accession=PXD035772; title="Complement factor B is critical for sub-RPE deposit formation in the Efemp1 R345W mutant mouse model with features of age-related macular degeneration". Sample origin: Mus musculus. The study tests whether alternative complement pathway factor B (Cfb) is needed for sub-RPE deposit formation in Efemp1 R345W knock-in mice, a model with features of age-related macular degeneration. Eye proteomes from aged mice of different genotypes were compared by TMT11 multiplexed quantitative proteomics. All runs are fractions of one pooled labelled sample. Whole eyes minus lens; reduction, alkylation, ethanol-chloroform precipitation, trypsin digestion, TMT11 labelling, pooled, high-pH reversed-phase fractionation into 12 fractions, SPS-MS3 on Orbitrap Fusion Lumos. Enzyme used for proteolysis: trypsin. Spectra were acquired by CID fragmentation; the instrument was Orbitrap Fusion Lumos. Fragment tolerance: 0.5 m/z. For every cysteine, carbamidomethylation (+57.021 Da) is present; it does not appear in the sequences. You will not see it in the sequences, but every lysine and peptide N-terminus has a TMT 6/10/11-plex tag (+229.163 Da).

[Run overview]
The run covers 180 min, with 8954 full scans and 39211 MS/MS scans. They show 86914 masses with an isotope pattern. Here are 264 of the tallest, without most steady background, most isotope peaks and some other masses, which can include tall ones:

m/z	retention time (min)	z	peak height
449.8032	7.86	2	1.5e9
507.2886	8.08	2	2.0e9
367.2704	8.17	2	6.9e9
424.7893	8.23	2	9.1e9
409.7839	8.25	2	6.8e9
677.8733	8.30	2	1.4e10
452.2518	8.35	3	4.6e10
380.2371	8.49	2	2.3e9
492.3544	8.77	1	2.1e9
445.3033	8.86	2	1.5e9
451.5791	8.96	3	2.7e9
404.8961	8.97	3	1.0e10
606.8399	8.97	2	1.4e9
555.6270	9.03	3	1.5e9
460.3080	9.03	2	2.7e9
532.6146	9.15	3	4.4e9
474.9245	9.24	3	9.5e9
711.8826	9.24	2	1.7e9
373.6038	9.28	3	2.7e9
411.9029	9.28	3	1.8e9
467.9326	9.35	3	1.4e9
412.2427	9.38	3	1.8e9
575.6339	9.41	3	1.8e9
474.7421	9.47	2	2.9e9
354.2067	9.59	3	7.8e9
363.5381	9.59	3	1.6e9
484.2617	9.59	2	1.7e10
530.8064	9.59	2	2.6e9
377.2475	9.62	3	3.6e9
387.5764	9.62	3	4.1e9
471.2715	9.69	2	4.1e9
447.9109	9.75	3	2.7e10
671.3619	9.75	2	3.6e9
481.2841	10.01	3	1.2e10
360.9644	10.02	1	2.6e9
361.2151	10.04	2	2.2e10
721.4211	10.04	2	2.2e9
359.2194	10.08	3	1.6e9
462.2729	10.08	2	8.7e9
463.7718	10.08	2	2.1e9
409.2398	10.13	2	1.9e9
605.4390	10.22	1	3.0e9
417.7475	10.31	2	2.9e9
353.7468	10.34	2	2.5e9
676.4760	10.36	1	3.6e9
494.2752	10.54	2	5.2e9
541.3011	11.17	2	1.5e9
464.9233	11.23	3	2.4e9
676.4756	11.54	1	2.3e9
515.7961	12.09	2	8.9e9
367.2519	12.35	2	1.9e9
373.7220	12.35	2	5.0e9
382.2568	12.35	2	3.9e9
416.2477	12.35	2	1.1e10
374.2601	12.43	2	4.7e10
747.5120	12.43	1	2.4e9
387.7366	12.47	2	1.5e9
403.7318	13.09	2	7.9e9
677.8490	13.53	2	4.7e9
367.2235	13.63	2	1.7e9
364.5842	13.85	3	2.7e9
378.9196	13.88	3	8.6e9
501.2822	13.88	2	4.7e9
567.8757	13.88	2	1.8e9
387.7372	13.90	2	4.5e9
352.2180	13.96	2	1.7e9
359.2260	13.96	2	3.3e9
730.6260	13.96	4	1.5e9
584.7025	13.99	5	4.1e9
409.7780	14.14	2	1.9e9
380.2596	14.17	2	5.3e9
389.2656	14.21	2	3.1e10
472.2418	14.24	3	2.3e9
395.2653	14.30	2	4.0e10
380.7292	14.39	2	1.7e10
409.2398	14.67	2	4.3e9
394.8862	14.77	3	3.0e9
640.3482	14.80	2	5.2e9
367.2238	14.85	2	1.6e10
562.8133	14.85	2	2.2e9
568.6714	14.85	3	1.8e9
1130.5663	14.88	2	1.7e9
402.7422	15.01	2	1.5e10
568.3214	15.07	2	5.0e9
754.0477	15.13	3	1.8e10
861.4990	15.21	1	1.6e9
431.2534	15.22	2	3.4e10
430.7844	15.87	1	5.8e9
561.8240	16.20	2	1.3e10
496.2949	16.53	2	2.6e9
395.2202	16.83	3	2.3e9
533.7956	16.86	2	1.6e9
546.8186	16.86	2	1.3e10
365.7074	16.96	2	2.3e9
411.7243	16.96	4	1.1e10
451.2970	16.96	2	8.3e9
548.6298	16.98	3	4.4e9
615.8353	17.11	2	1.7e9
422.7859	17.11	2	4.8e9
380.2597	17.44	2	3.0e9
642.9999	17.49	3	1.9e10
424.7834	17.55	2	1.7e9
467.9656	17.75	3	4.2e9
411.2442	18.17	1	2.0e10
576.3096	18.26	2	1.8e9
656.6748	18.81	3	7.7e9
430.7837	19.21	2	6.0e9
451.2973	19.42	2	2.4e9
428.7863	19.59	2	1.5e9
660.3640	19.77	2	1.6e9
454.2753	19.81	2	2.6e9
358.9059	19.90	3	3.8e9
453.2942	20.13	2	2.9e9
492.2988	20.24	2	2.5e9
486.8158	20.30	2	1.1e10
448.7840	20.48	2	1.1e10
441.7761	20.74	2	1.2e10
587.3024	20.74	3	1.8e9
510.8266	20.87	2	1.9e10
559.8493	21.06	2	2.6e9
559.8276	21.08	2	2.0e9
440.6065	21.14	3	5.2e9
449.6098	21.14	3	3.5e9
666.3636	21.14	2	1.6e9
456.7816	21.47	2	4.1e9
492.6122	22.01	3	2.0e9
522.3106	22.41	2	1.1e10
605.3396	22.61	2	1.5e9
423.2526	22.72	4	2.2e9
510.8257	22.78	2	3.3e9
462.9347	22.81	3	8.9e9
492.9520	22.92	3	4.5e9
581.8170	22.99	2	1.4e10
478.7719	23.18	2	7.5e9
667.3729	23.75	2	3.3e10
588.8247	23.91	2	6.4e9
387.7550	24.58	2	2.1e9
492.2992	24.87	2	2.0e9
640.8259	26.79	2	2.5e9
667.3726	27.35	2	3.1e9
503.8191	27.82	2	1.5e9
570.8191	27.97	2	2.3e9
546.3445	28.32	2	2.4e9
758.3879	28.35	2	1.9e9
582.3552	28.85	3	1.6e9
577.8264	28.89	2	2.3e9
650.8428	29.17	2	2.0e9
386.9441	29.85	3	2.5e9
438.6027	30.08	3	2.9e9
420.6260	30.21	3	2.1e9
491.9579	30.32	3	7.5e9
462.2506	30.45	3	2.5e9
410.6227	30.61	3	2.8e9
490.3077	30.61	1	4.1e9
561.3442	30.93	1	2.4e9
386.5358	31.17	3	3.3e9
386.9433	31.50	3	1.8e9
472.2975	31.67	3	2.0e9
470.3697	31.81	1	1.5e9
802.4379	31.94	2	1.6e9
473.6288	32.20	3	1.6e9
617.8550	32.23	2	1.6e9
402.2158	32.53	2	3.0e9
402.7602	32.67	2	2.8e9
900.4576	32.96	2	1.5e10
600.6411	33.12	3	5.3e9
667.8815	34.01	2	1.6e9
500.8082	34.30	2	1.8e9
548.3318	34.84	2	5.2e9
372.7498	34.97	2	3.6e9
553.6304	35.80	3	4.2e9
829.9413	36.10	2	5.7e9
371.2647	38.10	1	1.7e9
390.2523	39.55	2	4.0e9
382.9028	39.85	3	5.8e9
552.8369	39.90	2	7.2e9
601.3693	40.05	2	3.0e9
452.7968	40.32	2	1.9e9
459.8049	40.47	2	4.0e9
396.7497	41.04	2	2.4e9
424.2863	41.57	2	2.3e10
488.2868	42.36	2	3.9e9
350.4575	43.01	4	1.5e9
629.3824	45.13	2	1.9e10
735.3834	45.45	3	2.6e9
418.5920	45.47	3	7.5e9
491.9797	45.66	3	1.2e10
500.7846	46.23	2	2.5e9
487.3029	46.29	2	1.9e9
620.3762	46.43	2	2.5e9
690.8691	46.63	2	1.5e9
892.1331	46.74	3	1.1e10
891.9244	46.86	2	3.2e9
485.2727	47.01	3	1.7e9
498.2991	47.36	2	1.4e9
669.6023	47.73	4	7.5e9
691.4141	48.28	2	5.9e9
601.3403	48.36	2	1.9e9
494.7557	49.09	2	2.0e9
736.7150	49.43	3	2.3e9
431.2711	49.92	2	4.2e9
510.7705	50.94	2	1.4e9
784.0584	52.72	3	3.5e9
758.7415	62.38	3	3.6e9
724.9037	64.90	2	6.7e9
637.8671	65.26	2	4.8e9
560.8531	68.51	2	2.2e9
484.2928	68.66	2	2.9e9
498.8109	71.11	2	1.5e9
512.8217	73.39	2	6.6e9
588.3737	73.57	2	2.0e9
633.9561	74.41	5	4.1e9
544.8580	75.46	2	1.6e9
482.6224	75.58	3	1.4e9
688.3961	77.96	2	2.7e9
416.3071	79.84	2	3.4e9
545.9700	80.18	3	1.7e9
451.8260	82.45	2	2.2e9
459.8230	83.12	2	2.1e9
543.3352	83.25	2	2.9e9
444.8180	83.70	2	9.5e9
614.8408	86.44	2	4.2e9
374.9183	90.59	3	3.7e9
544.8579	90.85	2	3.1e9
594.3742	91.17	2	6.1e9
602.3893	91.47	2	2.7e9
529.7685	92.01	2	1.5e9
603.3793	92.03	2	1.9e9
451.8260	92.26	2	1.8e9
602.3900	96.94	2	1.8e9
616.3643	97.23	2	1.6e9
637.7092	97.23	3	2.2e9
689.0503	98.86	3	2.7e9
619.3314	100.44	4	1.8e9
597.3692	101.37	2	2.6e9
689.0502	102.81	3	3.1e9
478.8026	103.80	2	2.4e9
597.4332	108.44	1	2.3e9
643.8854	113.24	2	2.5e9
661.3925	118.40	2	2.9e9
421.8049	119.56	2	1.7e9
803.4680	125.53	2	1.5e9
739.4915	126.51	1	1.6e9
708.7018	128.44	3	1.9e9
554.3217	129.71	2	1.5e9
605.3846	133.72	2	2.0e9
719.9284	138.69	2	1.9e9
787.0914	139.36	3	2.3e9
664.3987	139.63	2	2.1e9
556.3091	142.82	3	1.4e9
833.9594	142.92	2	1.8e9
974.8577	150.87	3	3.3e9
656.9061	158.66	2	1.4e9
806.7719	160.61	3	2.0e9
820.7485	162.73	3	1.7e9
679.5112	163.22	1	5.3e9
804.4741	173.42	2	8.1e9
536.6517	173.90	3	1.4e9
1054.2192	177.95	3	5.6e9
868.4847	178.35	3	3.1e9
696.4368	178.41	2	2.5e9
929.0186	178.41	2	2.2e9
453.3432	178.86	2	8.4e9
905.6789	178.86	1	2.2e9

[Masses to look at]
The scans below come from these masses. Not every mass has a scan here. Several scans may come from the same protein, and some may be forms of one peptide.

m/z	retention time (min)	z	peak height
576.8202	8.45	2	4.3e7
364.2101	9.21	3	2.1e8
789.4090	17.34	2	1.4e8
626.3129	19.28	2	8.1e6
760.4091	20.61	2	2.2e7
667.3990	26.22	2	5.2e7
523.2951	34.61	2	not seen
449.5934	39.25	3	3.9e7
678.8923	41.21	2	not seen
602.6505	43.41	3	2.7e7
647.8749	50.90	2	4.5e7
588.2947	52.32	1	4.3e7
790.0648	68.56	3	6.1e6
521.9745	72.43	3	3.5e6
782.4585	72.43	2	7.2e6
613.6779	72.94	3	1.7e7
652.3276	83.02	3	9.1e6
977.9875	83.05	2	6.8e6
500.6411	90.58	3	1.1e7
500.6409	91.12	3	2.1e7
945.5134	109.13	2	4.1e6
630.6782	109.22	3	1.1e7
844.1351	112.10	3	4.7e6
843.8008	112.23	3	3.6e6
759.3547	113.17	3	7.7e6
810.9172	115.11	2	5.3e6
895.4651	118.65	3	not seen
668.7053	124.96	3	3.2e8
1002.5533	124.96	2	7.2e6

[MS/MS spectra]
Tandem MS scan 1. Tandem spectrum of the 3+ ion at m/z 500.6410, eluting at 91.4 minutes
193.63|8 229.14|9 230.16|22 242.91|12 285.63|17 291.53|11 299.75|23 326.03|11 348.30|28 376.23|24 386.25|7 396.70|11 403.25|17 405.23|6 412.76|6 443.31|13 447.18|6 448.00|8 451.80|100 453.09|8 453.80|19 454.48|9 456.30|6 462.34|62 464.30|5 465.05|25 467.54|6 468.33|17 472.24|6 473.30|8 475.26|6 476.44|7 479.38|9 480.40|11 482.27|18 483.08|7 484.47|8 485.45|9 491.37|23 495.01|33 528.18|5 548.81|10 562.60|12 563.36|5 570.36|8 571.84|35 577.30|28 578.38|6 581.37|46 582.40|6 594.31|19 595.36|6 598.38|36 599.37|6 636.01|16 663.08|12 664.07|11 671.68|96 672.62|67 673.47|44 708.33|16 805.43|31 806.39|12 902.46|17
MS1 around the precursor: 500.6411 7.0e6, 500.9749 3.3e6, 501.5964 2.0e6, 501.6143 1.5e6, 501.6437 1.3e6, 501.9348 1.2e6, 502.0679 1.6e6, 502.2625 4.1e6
Best candidate: RVLPPNW[+31.9898]K
Confidence in the match: probable, 90%
Runners-up: n/a
Protein: Small ribosomal subunit protein uS15 (Rps13, P62301)
Peak labels: [(376.23, "y1 +K"), (594.31, "y2 +W[+31.9898]"), (708.33, "y3 +N"), (805.43, "y4 +P"), (403.25, "y4²⁺"), (902.46, "y5 +P"), (451.80, "y5²⁺"), (386.25, "b1 +R"), (193.63, "b1²⁺"), (485.45, "b2 +V"), (598.38, "b3 +L"), (299.75, "b3²⁺"), (348.30, "b4²⁺ +P"), (396.70, "b5²⁺ +P"), (453.80, "b6²⁺ +N"), (577.30, "y2-NH3"), (468.33, "b2-NH3"), (581.37, "b3-NH3"), (570.36, "a3"), (495.01, "precursor-H2O³⁺"), (578.38, "y2-NH3+i"), (582.40, "b3-NH3+i"), (595.36, "y2+i"), (599.37, "b3+i"), (806.39, "y4+i")]

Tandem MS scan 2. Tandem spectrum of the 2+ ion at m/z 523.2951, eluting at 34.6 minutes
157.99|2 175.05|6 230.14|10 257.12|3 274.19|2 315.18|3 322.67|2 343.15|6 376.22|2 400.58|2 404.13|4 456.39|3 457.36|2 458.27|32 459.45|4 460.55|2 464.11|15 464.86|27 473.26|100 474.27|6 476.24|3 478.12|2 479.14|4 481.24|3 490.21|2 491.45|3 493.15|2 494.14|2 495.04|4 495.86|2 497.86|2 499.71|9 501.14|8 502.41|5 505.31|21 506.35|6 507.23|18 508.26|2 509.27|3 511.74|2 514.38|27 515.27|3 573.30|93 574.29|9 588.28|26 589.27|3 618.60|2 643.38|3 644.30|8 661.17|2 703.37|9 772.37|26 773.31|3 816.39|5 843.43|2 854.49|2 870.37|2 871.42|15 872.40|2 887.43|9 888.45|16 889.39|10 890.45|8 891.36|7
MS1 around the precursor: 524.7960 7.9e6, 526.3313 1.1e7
Best candidate: IDDAQVR
Confidence in the match: confident, 99%
Runners-up: n/a
Protein: Sushi, nidogen and EGF-like domain-containing protein 1 (Sned1, Q70E20)
Peak labels: [(175.05, "y1 +R"), (274.19, "y2 +V"), (473.26, "y4 +AQ"), (588.28, "y5 +D"), (703.37, "y6 +D"), (458.27, "b2 +ID"), (573.30, "b3 +D"), (644.30, "b4 +A"), (772.37, "b5 +Q"), (871.42, "b6 +V"), (157.99, "y1-NH3"), (257.12, "y2-NH3"), (315.18, "a1"), (514.38, "precursor-H2O²⁺"), (459.45, "b2+i"), (474.27, "y4+i"), (574.29, "b3+i"), (589.27, "y5+i"), (773.31, "b5+i"), (872.40, "b6+i")]

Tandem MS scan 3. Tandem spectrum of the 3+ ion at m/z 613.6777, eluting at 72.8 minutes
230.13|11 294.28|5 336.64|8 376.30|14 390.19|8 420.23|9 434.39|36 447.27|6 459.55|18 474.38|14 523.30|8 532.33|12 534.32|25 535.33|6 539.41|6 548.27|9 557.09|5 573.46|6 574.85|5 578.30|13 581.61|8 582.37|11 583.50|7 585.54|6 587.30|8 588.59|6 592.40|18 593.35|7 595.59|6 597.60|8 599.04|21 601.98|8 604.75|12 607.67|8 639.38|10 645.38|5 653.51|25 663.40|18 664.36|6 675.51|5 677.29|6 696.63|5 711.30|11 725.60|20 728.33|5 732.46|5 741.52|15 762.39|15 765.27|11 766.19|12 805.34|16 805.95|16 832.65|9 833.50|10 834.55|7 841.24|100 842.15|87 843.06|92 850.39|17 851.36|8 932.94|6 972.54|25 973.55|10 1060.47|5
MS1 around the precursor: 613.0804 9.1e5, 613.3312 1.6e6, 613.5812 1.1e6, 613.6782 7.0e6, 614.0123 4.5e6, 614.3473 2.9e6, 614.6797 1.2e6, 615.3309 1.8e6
Best candidate: CTGYRPIVESAK
Confidence in the match: confident, 99%
Runners-up: n/a
Protein: Aldehyde oxidase 3 (Aox3, G3X982)
Peak labels: [(376.30, "y1 +K"), (447.27, "y2 +A"), (534.32, "y3 +S"), (663.40, "y4 +E"), (762.39, "y5 +V"), (972.54, "y7 +PI"), (725.60, "y11²⁺"), (390.19, "b1 +C"), (548.27, "b3 +TG"), (711.30, "b4 +Y"), (434.39, "b5²⁺ +R"), (539.41, "b7²⁺ +PI"), (653.51, "b9²⁺ +VE"), (732.46, "b11²⁺ +SA"), (645.38, "y4-H2O"), (850.39, "b5-NH3"), (535.33, "y3+i"), (664.36, "y4+i"), (851.36, "b5-NH3+i"), (973.55, "y7+i")]

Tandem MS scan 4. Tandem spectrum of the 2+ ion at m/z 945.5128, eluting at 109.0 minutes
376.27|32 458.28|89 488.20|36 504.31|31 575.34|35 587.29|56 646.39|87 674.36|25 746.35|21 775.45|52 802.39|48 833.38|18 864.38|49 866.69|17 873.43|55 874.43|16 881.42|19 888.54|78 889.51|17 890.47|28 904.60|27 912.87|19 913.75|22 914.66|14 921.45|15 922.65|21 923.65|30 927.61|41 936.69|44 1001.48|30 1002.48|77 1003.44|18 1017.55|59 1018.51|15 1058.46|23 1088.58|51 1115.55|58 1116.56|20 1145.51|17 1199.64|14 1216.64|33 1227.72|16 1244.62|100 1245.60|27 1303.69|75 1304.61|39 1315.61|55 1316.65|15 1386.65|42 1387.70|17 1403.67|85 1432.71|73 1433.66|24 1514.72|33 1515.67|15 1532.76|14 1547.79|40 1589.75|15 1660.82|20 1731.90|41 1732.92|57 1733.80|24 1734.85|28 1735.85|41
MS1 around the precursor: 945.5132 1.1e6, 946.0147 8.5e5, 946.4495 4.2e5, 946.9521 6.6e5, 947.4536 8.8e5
Best candidate: LDESQAELEAAQK
Confidence in the match: confident, 99%
Runners-up: n/a
Protein: a variant or close relative of Myosin-1 (Myh1, Q5SX40)
Peak labels: [(376.27, "y1 +K"), (504.31, "y2 +Q"), (575.34, "y3 +A"), (646.39, "y4 +A"), (775.45, "y5 +E"), (888.54, "y6 +L"), (1017.55, "y7 +E"), (1088.58, "y8 +A"), (1216.64, "y9 +Q"), (1303.69, "y10 +S"), (1432.71, "y11 +E"), (1547.79, "y12 +D"), (458.28, "b2 +LD"), (587.29, "b3 +E"), (674.36, "b4 +S"), (802.39, "b5 +Q"), (873.43, "b6 +A"), (1002.48, "b7 +E"), (1115.55, "b8 +L"), (1244.62, "b9 +E"), (1315.61, "b10 +A"), (1386.65, "b11 +A"), (1514.72, "b12 +Q"), (1199.64, "y9-NH3"), (936.69, "precursor-H2O²⁺"), (874.43, "b6+i"), (889.51, "y6+i"), (1003.44, "b7+i"), (1018.51, "y7+i"), (1116.56, "b8+i"), (1245.60, "b9+i"), (1304.61, "y10+i"), (1316.65, "b10+i"), (1387.70, "b11+i"), (1433.66, "y11+i"), (1515.67, "b12+i")]

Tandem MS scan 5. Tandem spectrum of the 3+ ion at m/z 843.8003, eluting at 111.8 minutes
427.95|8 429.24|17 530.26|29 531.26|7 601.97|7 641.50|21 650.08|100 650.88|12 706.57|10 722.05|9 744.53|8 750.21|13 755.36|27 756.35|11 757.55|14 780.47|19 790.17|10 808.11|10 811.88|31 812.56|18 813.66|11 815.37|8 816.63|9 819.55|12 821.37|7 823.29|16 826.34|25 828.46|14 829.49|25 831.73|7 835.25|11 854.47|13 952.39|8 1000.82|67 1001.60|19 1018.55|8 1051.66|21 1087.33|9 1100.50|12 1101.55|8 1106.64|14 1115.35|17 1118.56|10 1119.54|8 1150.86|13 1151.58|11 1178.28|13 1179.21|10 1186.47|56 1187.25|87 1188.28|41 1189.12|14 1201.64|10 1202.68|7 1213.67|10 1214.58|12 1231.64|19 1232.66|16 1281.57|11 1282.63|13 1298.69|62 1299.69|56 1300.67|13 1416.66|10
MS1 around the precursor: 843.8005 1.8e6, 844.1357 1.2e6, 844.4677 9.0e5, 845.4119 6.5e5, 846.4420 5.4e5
Best candidate: AQTPQVYTIPPPREQMSK
Confidence in the match: confident, 99%
Runners-up: n/a
Protein: Ig gamma-3 chain C region (P03987)
Peak labels: [(1201.64, "y8"), (1298.69, "y9 +P"), (650.08, "y9²⁺"), (706.57, "y10²⁺ +I"), (1000.82, "y15²⁺"), (1115.35, "y17²⁺ +QT"), (429.24, "b2 +AQ"), (530.26, "b3 +T"), (755.36, "b5 +PQ"), (854.47, "b6 +V"), (1118.56, "b8 +YT"), (1231.64, "b9 +I"), (1100.50, "b8-H2O"), (1213.67, "b9-H2O"), (531.26, "b3+i"), (756.35, "b5+i"), (1119.54, "b8+i"), (1202.68, "y8+i"), (1232.66, "b9+i"), (1299.69, "y9+i")]

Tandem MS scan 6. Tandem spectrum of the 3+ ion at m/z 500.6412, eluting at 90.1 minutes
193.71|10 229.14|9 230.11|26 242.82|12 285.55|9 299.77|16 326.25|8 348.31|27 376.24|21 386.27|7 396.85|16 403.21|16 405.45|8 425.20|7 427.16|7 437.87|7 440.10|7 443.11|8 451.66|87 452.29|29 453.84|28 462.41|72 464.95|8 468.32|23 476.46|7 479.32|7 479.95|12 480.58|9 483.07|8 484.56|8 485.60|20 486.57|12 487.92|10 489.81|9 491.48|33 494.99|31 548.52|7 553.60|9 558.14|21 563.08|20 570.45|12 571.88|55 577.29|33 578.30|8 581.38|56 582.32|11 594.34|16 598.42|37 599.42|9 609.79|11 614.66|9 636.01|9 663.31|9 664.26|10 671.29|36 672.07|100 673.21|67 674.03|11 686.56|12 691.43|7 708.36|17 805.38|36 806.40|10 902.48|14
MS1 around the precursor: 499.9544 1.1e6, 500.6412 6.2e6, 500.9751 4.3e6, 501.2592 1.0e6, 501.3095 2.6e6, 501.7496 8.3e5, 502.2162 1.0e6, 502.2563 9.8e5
The same precursor as scan 1. Recurring here: that scan's b6²⁺, y1, y2, y3, y4, y4²⁺, y5 and y5²⁺.
Best candidate: RVLPPNW[+31.9898]K
Confidence in the match: probable, 90%
Runners-up: n/a
Protein: Small ribosomal subunit protein uS15 (Rps13, P62301)
Peak labels: [(376.24, "y1 +K"), (594.34, "y2 +W[+31.9898]"), (708.36, "y3 +N"), (805.38, "y4 +P"), (403.21, "y4²⁺"), (902.48, "y5 +P"), (451.66, "y5²⁺"), (558.14, "y7²⁺ +VL"), (386.27, "b1 +R"), (193.71, "b1²⁺"), (598.42, "b3 +VL"), (299.77, "b3²⁺"), (348.31, "b4²⁺ +P"), (396.85, "b5²⁺ +P"), (453.84, "b6²⁺ +N"), (563.08, "b7²⁺ +W[+31.9898]"), (577.29, "y2-NH3"), (691.43, "y3-NH3"), (468.32, "b2-NH3"), (581.38, "b3-NH3"), (570.45, "a3"), (494.99, "precursor-H2O³⁺"), (578.30, "y2-NH3+i"), (582.32, "b3-NH3+i"), (599.42, "b3+i"), (806.40, "y4+i")]

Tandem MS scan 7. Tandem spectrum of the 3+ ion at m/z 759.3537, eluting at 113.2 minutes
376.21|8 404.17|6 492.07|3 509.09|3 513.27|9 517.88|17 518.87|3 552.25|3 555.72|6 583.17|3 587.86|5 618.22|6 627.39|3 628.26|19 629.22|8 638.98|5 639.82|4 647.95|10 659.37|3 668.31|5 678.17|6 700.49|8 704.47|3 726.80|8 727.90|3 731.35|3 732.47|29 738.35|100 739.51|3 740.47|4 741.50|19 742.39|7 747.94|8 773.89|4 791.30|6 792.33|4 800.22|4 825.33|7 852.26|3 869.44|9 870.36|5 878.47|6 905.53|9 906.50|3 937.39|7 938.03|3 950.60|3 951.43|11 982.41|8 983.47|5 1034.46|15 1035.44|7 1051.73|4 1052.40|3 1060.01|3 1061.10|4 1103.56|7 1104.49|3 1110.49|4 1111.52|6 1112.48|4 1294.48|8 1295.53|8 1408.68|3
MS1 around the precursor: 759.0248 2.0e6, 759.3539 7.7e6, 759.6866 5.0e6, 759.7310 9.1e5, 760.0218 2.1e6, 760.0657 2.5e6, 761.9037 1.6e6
Best candidate: M[+15.9949]EGDLNEMEIQLN[+0.9840]HSNR
Confidence in the match: likely, 70%
Runners-up: M[+15.9949]EGDLNEMEIQ[+0.9840]LNHSNR (unlikely, 20%)
Protein: Myosin-1 (Myh1, Q5SX40) (or a close relative)
Peak labels (top candidate): [(376.21, "y3 +SNR"), (513.27, "y4 +H"), (628.26, "y5 +N[+0.9840]"), (741.50, "y6 +L"), (869.44, "y7 +Q"), (982.41, "y8 +I"), (1111.52, "y9 +E"), (950.60, "y16²⁺"), (905.53, "b6"), (1034.46, "b7 +E"), (517.88, "b7²⁺"), (1294.48, "b9 +ME"), (647.95, "b9²⁺"), (704.47, "b10²⁺ +I"), (951.43, "b14²⁺"), (629.22, "y5+i"), (742.39, "y6+i"), (870.36, "y7+i"), (906.50, "b6+i"), (983.47, "y8+i"), (1035.44, "b7+i"), (1112.48, "y9+i")]

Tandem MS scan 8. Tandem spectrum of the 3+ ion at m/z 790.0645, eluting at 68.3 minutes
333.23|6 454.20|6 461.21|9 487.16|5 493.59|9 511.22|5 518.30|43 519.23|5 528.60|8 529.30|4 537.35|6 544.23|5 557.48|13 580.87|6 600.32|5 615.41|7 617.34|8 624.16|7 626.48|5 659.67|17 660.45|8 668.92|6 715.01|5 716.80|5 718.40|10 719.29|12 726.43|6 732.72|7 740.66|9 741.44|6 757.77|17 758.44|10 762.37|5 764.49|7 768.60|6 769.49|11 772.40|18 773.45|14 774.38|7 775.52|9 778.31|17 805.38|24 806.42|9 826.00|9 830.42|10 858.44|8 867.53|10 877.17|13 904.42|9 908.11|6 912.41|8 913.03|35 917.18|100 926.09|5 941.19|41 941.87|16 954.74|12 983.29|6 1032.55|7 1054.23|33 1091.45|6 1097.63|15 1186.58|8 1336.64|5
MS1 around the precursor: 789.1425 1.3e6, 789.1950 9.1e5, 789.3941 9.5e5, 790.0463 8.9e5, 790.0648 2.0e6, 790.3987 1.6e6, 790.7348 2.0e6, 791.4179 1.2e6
Best candidate: GALETESSSSSAQVSTVGQASR
Confidence in the match: confident, 99%
Runners-up: n/a
Protein: Trinucleotide repeat-containing gene 6B protein (Tnrc6b, Q8BKI2)
Peak labels: [(333.23, "y3 +ASR"), (461.21, "y4 +Q"), (518.30, "y5 +G"), (617.34, "y6 +V"), (718.40, "y7 +T"), (805.38, "y8 +S"), (904.42, "y9 +V"), (1032.55, "y10 +Q"), (726.43, "y15²⁺"), (830.42, "b6"), (1091.45, "b9 +SSS"), (1336.64, "b12 +SSA"), (668.92, "b12²⁺"), (826.00, "b15²⁺ +QVS"), (926.09, "b17²⁺ +TV"), (954.74, "b18²⁺ +G"), (1054.23, "b20²⁺ +QA"), (1097.63, "b21²⁺ +S"), (867.53, "b16-H2O²⁺"), (917.18, "b17-H2O²⁺"), (519.23, "y5+i"), (806.42, "y8+i")]

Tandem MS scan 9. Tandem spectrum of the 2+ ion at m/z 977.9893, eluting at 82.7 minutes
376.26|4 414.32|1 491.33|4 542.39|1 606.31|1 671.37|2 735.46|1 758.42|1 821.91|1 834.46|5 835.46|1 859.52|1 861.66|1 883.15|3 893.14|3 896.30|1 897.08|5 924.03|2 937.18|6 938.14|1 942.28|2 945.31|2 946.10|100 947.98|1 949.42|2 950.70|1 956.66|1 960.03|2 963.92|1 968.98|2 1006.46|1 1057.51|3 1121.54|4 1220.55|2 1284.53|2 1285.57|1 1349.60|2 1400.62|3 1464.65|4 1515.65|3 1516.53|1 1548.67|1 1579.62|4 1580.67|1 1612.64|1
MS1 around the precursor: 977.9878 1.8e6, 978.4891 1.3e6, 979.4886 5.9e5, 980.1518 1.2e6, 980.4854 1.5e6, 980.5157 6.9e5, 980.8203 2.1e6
Best candidate: LAQESTM[+15.9949]DVEN[+0.9840]DK
Confidence in the match: confident, 99%
Runners-up: n/a
Protein: Myosin-1 (Myh1, Q5SX40)
Peak labels: [(376.26, "y1 +K"), (491.33, "y2 +D"), (606.31, "y3 +N[+0.9840]"), (834.46, "y5 +VE"), (671.37, "b4"), (1006.46, "b7 +STM[+15.9949]"), (1121.54, "b8 +D"), (1220.55, "b9 +V"), (1349.60, "b10 +E"), (1464.65, "b11 +N[+0.9840]"), (1579.62, "b12 +D"), (835.46, "y5+i"), (1580.67, "b12+i")]

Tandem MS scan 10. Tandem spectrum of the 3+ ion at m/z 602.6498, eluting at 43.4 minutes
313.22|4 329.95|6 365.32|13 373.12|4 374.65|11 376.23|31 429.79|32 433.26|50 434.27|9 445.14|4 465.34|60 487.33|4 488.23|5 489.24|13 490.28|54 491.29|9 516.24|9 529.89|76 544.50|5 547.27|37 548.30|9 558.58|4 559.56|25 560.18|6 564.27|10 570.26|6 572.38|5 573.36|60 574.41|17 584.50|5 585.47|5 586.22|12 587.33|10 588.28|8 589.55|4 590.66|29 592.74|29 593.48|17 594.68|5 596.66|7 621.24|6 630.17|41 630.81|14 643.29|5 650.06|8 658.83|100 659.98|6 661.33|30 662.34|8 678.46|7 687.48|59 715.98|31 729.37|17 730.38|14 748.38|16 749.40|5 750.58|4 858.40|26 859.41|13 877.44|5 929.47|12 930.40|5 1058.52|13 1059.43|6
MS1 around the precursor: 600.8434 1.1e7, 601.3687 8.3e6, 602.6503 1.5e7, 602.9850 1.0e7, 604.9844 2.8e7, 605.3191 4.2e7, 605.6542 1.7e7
Best candidate: SGAAAAAEAESGGGGGK
Confidence in the match: confident, 99%
Runners-up: n/a
Protein: Myosin-1 (Myh1, Q5SX40)
Peak labels: [(376.23, "y1 +K"), (433.26, "y2 +G"), (490.28, "y3 +G"), (547.27, "y4 +G"), (661.33, "y6 +GG"), (748.38, "y7 +S"), (374.65, "y7²⁺"), (877.44, "y8 +E"), (445.14, "b3 +SGA"), (516.24, "b4 +A"), (729.37, "b7 +AAA"), (365.32, "b7²⁺"), (858.40, "b8 +E"), (429.79, "b8²⁺"), (929.47, "b9 +A"), (465.34, "b9²⁺"), (1058.52, "b10 +E"), (529.89, "b10²⁺"), (573.36, "b11²⁺ +S"), (630.17, "b13²⁺ +GG"), (658.83, "b14²⁺ +G"), (687.48, "b15²⁺ +G"), (715.98, "b16²⁺ +G"), (586.22, "y5-H2O"), (643.29, "y6-H2O"), (564.27, "b11-H2O²⁺"), (592.74, "b12-H2O²⁺"), (621.24, "b13-H2O²⁺"), (678.46, "b15-H2O²⁺"), (488.23, "a4"), (434.27, "y2+i"), (491.29, "y3+i"), (548.30, "y4+i"), (662.34, "y6+i"), (749.40, "y7+i"), (859.41, "b8+i"), (1059.43, "b10+i")]

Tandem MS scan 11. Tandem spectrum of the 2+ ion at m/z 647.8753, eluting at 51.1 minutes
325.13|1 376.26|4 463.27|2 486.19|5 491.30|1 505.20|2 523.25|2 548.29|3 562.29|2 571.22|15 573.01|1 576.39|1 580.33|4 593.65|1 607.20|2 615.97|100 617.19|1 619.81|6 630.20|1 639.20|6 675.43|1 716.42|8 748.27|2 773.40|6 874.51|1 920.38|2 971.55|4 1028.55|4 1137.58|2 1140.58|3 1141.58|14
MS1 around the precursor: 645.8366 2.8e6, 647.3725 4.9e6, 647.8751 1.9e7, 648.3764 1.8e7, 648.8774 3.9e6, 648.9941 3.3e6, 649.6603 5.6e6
Best candidate: NM[+15.9949]EVISK
Confidence in the match: likely, 80%
Runners-up: anything else (unlikely, 20%)
Protein: Myosin-1 (Myh1, Q5SX40), if the peptide is right
Peak labels: [(376.26, "y1 +K"), (576.39, "y3 +IS")]

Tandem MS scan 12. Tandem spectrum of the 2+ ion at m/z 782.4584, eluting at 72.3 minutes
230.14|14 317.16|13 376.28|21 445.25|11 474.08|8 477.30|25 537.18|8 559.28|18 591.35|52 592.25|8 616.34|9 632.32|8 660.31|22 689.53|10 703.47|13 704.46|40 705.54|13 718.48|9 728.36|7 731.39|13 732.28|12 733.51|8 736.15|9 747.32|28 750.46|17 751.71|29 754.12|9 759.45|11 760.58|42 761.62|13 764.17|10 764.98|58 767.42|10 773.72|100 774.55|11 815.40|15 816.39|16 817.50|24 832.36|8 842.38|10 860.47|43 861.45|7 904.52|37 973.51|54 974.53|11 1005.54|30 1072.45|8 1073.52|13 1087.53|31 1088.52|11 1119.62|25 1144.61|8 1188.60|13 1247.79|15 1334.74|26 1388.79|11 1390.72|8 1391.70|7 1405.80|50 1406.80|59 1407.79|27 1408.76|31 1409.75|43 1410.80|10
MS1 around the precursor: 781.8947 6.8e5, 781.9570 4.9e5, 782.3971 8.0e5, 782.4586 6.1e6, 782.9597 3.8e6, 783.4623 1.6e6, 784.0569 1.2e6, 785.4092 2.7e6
Best candidate: SQNTSLINTK
Confidence in the match: confident, 99%
Runners-up: n/a
Protein: a variant or close relative of Myosin-1 (Myh1, Q5SX40)
Peak labels: [(376.28, "y1 +K"), (477.30, "y2 +T"), (591.35, "y3 +N"), (704.46, "y4 +I"), (817.50, "y5 +L"), (904.52, "y6 +S"), (1005.54, "y7 +T"), (1119.62, "y8 +N"), (1247.79, "y9 +Q"), (317.16, "b1 +S"), (445.25, "b2 +Q"), (559.28, "b3 +N"), (660.31, "b4 +T"), (747.32, "b5 +S"), (860.47, "b6 +L"), (973.51, "b7 +I"), (1087.53, "b8 +N"), (1188.60, "b9 +T"), (842.38, "b6-H2O"), (632.32, "a4"), (832.36, "a6"), (773.72, "precursor-H2O²⁺"), (592.25, "y3+i"), (705.54, "y4+i"), (861.45, "b6+i"), (974.53, "b7+i"), (1088.52, "b8+i")]

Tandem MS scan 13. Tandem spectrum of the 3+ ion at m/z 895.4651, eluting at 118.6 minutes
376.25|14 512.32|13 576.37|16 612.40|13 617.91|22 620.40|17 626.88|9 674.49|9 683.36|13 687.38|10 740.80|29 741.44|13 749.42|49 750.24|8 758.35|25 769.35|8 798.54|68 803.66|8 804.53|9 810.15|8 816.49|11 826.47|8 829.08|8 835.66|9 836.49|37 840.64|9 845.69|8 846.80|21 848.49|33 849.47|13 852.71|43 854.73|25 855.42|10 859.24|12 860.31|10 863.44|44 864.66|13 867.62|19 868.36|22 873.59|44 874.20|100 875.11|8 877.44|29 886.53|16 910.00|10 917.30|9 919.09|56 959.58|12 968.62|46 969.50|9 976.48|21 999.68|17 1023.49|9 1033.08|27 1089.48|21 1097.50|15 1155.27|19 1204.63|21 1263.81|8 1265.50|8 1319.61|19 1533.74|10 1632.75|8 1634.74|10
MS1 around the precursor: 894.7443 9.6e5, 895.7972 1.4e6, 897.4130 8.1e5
Best candidate: SLQEAHQQTLDDLQVEEDK
Confidence in the match: confident, 99%
Runners-up: n/a
Protein: a variant or close relative of Myosin-1 (Myh1, Q5SX40)
Peak labels: [(376.25, "y1 +K"), (620.40, "y3 +ED"), (749.42, "y4 +E"), (848.49, "y5 +V"), (976.48, "y6 +Q"), (1089.48, "y7 +L"), (1204.63, "y8 +D"), (1319.61, "y9 +D"), (1533.74, "y11 +TL"), (999.68, "y15²⁺"), (687.38, "b4"), (758.35, "b5 +A"), (1023.49, "b7 +HQ"), (512.32, "b7²⁺"), (576.37, "b8²⁺ +Q"), (626.88, "b9²⁺ +T"), (683.36, "b10²⁺ +L"), (740.80, "b11²⁺ +D"), (798.54, "b12²⁺ +D"), (855.42, "b13²⁺ +L"), (919.09, "b14²⁺ +Q"), (968.62, "b15²⁺ +V"), (1033.08, "b16²⁺ +E"), (1097.50, "b17²⁺ +E"), (1155.27, "b18²⁺ +D"), (886.53, "y13-H2O²⁺"), (877.44, "b6-H2O"), (617.91, "b9-H2O²⁺"), (674.49, "b10-H2O²⁺"), (910.00, "b14-H2O²⁺"), (750.24, "y4+i"), (849.47, "y5+i")]

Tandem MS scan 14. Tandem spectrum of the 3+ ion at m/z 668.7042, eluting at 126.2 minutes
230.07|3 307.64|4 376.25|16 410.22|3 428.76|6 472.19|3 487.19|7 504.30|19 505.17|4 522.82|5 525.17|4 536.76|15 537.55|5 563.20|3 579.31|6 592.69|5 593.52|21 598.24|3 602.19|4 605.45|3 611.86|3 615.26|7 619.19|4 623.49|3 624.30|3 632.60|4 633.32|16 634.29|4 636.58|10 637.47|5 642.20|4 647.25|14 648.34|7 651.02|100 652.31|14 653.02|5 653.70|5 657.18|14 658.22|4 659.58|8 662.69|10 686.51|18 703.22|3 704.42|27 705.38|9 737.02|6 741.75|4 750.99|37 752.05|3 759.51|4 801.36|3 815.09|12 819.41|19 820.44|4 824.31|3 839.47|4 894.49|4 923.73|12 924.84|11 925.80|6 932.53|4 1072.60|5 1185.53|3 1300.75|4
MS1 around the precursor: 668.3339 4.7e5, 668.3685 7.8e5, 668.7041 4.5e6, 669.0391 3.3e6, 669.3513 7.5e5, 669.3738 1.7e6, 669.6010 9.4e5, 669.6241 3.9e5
Best candidate: VRELESELDAEQK
Confidence in the match: confident, 99%
Runners-up: n/a
Protein: a variant or close relative of Myosin-1 (Myh1, Q5SX40)
Peak labels: [(376.25, "y1 +K"), (504.30, "y2 +Q"), (633.32, "y3 +E"), (704.42, "y4 +A"), (819.41, "y5 +D"), (410.22, "y5²⁺"), (932.53, "y6 +L"), (307.64, "b3²⁺ +VRE"), (428.76, "b5²⁺ +LE"), (472.19, "b6²⁺ +S"), (1072.60, "b7 +E"), (536.76, "b7²⁺"), (1185.53, "b8 +L"), (593.52, "b8²⁺"), (1300.75, "b9 +D"), (651.02, "b9²⁺"), (686.51, "b10²⁺ +A"), (750.99, "b11²⁺ +E"), (815.09, "b12²⁺ +Q"), (615.26, "y3-H2O"), (801.36, "y5-H2O"), (839.47, "b5-NH3"), (662.69, "precursor-H2O³⁺"), (505.17, "y2+i"), (634.29, "y3+i"), (705.38, "y4+i"), (820.44, "y5+i")]

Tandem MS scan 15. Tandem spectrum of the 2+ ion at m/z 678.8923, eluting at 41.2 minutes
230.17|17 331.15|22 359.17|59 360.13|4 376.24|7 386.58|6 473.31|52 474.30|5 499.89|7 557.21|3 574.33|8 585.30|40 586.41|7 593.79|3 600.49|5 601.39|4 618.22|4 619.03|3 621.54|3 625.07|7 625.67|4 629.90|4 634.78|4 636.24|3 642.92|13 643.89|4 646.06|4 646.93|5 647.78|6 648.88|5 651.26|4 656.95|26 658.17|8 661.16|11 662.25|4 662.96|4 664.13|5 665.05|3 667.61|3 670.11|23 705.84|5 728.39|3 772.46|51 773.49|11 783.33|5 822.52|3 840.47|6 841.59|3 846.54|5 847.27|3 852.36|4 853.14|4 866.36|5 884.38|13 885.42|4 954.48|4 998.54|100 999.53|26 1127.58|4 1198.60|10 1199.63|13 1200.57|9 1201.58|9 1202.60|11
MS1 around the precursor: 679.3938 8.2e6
Best candidate: EPEPTTPK
Confidence in the match: confident, 98%
Runners-up: n/a
Protein: Proteoglycan 4 (Prg4, Q9JM99)
Peak labels: [(376.24, "y1 +K"), (473.31, "y2 +P"), (574.33, "y3 +T"), (772.46, "y5 +PT"), (998.54, "y7 +PE"), (499.89, "y7²⁺"), (359.17, "b1 +E"), (585.30, "b3 +PE"), (783.33, "b5 +PT"), (884.38, "b6 +T"), (866.36, "b6-H2O"), (331.15, "a1"), (670.11, "precursor-H2O²⁺"), (360.13, "b1+i"), (474.30, "y2+i"), (586.41, "b3+i"), (773.49, "y5+i"), (885.42, "b6+i"), (999.53, "y7+i")]

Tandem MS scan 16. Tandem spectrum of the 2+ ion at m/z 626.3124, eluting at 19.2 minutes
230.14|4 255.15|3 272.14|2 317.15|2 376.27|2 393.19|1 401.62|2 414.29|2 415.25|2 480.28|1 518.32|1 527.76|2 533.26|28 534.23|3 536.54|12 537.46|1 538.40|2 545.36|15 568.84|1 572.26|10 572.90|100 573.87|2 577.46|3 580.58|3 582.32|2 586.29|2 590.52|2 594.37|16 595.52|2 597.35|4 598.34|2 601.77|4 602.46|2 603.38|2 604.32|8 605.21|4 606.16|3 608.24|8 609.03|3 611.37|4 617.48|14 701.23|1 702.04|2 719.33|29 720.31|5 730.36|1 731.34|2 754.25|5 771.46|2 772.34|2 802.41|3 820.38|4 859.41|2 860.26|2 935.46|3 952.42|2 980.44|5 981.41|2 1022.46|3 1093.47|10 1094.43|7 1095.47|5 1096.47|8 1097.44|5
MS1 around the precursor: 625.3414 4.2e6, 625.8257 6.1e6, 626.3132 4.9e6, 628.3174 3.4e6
Best candidate: STDSVTCPR
Confidence in the match: probable, 95%
Runners-up: n/a
Protein: CD177 antigen (Cd177, Q8R2S8)
Peak labels: [(272.14, "y2 +PR"), (935.46, "y8"), (820.38, "b6"), (980.44, "b7 +C"), (255.15, "y2-NH3"), (415.25, "y3-NH3"), (802.41, "b6-H2O"), (533.26, "b3 or y4"), (719.33, "y6 or b5"), (617.48, "precursor-H2O²⁺"), (981.41, "b7+i")]

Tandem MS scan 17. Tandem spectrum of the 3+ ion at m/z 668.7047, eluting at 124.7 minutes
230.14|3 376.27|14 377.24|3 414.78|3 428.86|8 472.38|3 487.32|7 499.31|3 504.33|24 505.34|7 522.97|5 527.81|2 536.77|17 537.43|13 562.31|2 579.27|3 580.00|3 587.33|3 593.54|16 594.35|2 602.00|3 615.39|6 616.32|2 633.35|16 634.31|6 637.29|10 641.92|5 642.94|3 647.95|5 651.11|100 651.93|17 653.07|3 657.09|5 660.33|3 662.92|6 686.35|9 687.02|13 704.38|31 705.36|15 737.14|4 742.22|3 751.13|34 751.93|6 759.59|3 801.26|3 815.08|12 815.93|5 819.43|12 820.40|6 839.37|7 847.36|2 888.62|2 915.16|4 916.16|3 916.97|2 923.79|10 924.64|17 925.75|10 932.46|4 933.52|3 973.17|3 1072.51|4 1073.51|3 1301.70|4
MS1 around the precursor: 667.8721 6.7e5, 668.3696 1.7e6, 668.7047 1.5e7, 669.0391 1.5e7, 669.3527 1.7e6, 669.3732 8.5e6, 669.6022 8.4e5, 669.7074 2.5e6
The same precursor as scan 14, but 2 min earlier. Shared peaks include scan 14's b11²⁺, b12²⁺, y1, y2, y3, y4, y5 and y6.
Best candidate: VRELESELDAEQK
Confidence in the match: confident, 99%
Runners-up: n/a
Protein: a variant or close relative of Myosin-1 (Myh1, Q5SX40)
Peak labels: [(376.27, "y1 +K"), (504.33, "y2 +Q"), (633.35, "y3 +E"), (704.38, "y4 +A"), (819.43, "y5 +D"), (932.46, "y6 +L"), (428.86, "b5²⁺"), (472.38, "b6²⁺ +S"), (1072.51, "b7 +E"), (536.77, "b7²⁺"), (593.54, "b8²⁺ +L"), (651.11, "b9²⁺ +D"), (751.13, "b11²⁺ +AE"), (815.08, "b12²⁺ +Q"), (487.32, "y2-NH3"), (615.39, "y3-H2O"), (527.81, "b7-H2O²⁺"), (686.35, "b10²⁺ or y4-H2O"), (377.24, "y1+i"), (505.34, "y2+i"), (634.31, "y3+i"), (705.36, "y4+i"), (820.40, "y5+i"), (1073.51, "b7+i")]

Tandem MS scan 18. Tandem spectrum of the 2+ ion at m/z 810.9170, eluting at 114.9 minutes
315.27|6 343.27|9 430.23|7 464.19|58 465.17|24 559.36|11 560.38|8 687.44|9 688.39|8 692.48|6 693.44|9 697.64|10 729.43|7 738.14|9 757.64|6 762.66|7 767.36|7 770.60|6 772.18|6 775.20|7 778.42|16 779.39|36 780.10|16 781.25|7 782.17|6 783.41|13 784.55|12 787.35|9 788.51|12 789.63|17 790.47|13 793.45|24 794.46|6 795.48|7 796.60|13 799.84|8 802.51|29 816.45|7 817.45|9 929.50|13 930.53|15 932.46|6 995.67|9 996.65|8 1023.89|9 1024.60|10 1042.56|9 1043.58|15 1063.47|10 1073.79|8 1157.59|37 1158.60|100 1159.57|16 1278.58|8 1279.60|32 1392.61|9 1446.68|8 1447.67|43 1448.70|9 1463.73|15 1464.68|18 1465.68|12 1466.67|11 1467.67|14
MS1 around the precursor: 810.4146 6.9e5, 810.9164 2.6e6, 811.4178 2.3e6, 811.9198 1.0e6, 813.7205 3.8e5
Best candidate: LSEQELLDSSDR
Confidence in the match: confident, 99%
Runners-up: n/a
Protein: a variant or close relative of Myosin-1 (Myh1, Q5SX40)
Peak labels: [(464.19, "y4"), (692.48, "y6 +LD"), (1278.58, "y11"), (343.27, "b1 +L"), (430.23, "b2 +S"), (559.36, "b3 +E"), (687.44, "b4 +Q"), (816.45, "b5 +E"), (929.50, "b6 +L"), (1042.56, "b7 +L"), (1157.59, "b8 +D"), (1446.68, "b11 +SSD"), (787.35, "y7-H2O"), (1024.60, "b7-H2O"), (315.27, "a1"), (788.51, "a5"), (465.17, "y4+i")]

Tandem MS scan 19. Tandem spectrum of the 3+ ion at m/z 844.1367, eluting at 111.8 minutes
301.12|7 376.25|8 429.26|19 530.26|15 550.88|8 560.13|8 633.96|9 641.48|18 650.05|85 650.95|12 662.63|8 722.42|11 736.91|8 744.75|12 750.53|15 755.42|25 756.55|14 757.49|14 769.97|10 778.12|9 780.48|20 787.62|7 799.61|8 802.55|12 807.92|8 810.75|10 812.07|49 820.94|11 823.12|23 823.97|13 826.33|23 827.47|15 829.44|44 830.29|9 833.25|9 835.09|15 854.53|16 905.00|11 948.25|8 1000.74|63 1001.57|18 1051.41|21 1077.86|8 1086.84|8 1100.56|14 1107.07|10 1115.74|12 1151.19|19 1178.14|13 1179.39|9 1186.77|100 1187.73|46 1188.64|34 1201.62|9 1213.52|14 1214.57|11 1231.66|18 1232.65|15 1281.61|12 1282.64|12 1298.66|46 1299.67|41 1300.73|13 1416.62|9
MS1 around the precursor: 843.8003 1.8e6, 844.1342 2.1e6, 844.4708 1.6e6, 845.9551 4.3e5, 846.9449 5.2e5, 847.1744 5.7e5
Best candidate: AQTPQVYTIPPPREQMSK selected as M+1
Confidence in the match: confident, 99%
Runners-up: n/a
Protein: Ig gamma-3 chain C region (P03987)
Peak labels: [(376.25, "y1 +K"), (722.42, "y4 +QMS"), (1201.62, "y8"), (1298.66, "y9 +P"), (650.05, "y9²⁺"), (1000.74, "y15²⁺"), (1051.41, "y16²⁺ +T"), (301.12, "b1 +A"), (429.26, "b2 +Q"), (530.26, "b3 +T"), (755.42, "b5 +PQ"), (854.53, "b6 +V"), (1231.66, "b9 +YTI"), (1077.86, "b17²⁺"), (829.44, "y12-H2O²⁺"), (1100.56, "b8-H2O"), (756.55, "b5+i"), (1232.65, "b9+i"), (1299.67, "y9+i")]

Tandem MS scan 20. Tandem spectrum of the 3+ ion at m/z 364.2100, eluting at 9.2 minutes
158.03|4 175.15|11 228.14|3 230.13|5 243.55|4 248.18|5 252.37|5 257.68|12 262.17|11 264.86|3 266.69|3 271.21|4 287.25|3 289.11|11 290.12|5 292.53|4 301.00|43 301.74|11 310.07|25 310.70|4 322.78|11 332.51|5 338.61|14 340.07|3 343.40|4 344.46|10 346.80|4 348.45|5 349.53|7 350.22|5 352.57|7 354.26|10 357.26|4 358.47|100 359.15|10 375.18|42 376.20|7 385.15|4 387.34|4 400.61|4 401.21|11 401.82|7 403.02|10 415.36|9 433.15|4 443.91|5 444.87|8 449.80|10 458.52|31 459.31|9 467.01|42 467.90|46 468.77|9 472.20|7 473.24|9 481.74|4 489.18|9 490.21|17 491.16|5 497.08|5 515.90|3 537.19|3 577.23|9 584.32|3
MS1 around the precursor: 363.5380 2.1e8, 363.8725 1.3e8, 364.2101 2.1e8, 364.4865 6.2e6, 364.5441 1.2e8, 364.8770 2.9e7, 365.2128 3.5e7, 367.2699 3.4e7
Best candidate: QRSDLSR
Confidence in the match: confident, 99%
Runners-up: n/a
Protein: Myosin-1 (Myh1, Q5SX40) (or a close relative)
Peak labels: [(175.15, "y1 +R"), (262.17, "y2 +S"), (375.18, "y3 +L"), (490.21, "y4 +D"), (577.23, "y5 +S"), (289.11, "y5²⁺"), (257.68, "b2²⁺ +QR"), (415.36, "b5²⁺ +SDL"), (458.52, "b6²⁺ +S"), (449.80, "b6-H2O²⁺"), (376.20, "y3+i"), (491.16, "y4+i")]

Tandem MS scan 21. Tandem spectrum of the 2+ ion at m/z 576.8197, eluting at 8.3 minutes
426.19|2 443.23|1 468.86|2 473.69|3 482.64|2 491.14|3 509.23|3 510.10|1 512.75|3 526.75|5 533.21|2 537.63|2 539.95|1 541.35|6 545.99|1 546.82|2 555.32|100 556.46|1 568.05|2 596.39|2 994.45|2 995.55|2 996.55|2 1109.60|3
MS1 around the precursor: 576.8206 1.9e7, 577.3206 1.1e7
Best candidate: unidentified

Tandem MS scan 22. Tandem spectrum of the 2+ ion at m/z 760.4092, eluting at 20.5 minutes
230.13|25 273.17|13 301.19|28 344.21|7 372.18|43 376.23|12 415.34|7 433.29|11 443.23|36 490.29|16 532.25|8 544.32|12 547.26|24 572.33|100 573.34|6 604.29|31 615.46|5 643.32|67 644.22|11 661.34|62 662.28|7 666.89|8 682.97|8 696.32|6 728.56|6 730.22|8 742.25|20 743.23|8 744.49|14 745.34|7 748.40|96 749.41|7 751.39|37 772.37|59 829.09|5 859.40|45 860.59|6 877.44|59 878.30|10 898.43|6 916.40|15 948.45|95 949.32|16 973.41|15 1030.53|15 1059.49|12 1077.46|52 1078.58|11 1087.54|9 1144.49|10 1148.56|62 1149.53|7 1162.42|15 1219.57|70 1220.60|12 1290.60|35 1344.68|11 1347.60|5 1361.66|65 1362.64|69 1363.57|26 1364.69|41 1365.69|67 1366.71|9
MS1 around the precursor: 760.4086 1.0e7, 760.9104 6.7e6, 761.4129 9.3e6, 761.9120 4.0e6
Relative to scan 10, this peptide measures about 286.12 Da lighter. Recurring here: scan 10's y1, y2, y3, y4, y6, y7 and y8. Shifted by that mass: scan 10's b7 to 443.23 (b3 here), b8 to 572.33 (b4 here), b9 to 643.32 (b5 here), b10 to 772.37 (b6 here).
Best candidate: AAAEAESGGGGGK
Confidence in the match: confident, 99%
Runners-up: n/a
Protein: Myosin-1 (Myh1, Q5SX40)
Peak labels: [(376.23, "y1 +K"), (433.29, "y2 +G"), (490.29, "y3 +G"), (547.26, "y4 +G"), (604.29, "y5 +G"), (661.34, "y6 +G"), (748.40, "y7 +S"), (877.44, "y8 +E"), (948.45, "y9 +A"), (1077.46, "y10 +E"), (1148.56, "y11 +A"), (1219.57, "y12 +A"), (301.19, "b1 +A"), (372.18, "b2 +A"), (443.23, "b3 +A"), (572.33, "b4 +E"), (643.32, "b5 +A"), (772.37, "b6 +E"), (859.40, "b7 +S"), (916.40, "b8 +G"), (973.41, "b9 +G"), (1030.53, "b10 +G"), (1087.54, "b11 +G"), (1144.49, "b12 +G"), (730.22, "y7-H2O"), (898.43, "b8-H2O"), (273.17, "a1"), (344.21, "a2"), (544.32, "a4"), (615.46, "a5"), (1059.49, "y10-H2O or a11"), (751.39, "precursor-H2O²⁺"), (573.34, "b4+i"), (644.22, "b5+i"), (662.28, "y6+i"), (749.41, "y7+i"), (860.59, "b7+i"), (878.30, "y8+i"), (949.32, "y9+i"), (1078.58, "y10+i"), (1149.53, "y11+i"), (1220.60, "y12+i")]

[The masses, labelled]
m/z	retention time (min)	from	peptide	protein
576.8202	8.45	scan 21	unknown	-
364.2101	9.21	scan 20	QRSDLSR	Myh1 (or a close relative)
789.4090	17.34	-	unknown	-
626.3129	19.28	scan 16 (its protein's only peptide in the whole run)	STDSVTCPR	Cd177 (rests on one peptide)
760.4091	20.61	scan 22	AAAEAESGGGGGK	Myh1
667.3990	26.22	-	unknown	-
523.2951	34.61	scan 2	IDDAQVR	Sned1
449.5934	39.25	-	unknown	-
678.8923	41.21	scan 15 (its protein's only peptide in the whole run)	EPEPTTPK	Prg4 (rests on one peptide)
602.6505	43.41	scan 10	SGAAAAAEAESGGGGGK	Myh1
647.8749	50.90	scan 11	NM[+15.9949]EVISK (uncertain)	Myh1, if the peptide is right
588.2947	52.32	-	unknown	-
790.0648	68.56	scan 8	GALETESSSSSAQVSTVGQASR	Tnrc6b
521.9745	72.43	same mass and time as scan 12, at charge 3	SQNTSLINTK	a variant or close relative of Myh1
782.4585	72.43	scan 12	SQNTSLINTK	a variant or close relative of Myh1
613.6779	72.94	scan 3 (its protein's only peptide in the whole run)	CTGYRPIVESAK	Aox3 (rests on one peptide)
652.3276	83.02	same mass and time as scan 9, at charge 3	LAQESTM[+15.9949]DVEN[+0.9840]DK	Myh1
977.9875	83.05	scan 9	LAQESTM[+15.9949]DVEN[+0.9840]DK	Myh1
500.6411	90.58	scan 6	RVLPPNW[+31.9898]K	Rps13
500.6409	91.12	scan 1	RVLPPNW[+31.9898]K	Rps13
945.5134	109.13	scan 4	LDESQAELEAAQK	a variant or close relative of Myh1
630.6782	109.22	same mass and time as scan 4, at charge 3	LDESQAELEAAQK	a variant or close relative of Myh1
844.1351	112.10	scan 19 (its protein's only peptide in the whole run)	AQTPQVYTIPPPREQMSK selected as M+1	Ig gamma-3 chain C region (P03987) (rests on one peptide)
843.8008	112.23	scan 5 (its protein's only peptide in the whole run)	AQTPQVYTIPPPREQMSK	Ig gamma-3 chain C region (P03987) (rests on one peptide)
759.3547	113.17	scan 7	M[+15.9949]EGDLNEMEIQLN[+0.9840]HSNR (site uncertain)	Myh1 (or a close relative)
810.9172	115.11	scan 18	LSEQELLDSSDR	a variant or close relative of Myh1
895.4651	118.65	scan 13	SLQEAHQQTLDDLQVEEDK	a variant or close relative of Myh1
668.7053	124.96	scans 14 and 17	VRELESELDAEQK	a variant or close relative of Myh1
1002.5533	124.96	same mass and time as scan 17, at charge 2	VRELESELDAEQK	a variant or close relative of Myh1

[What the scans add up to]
- Scans 4, 7, 9, 10, 12, 13, 14, 17, 18, 20 and 22: 10 peptides of Myosin-1 (Myh1, Q5SX40) or of its close relatives. Scan 11 may belong here too.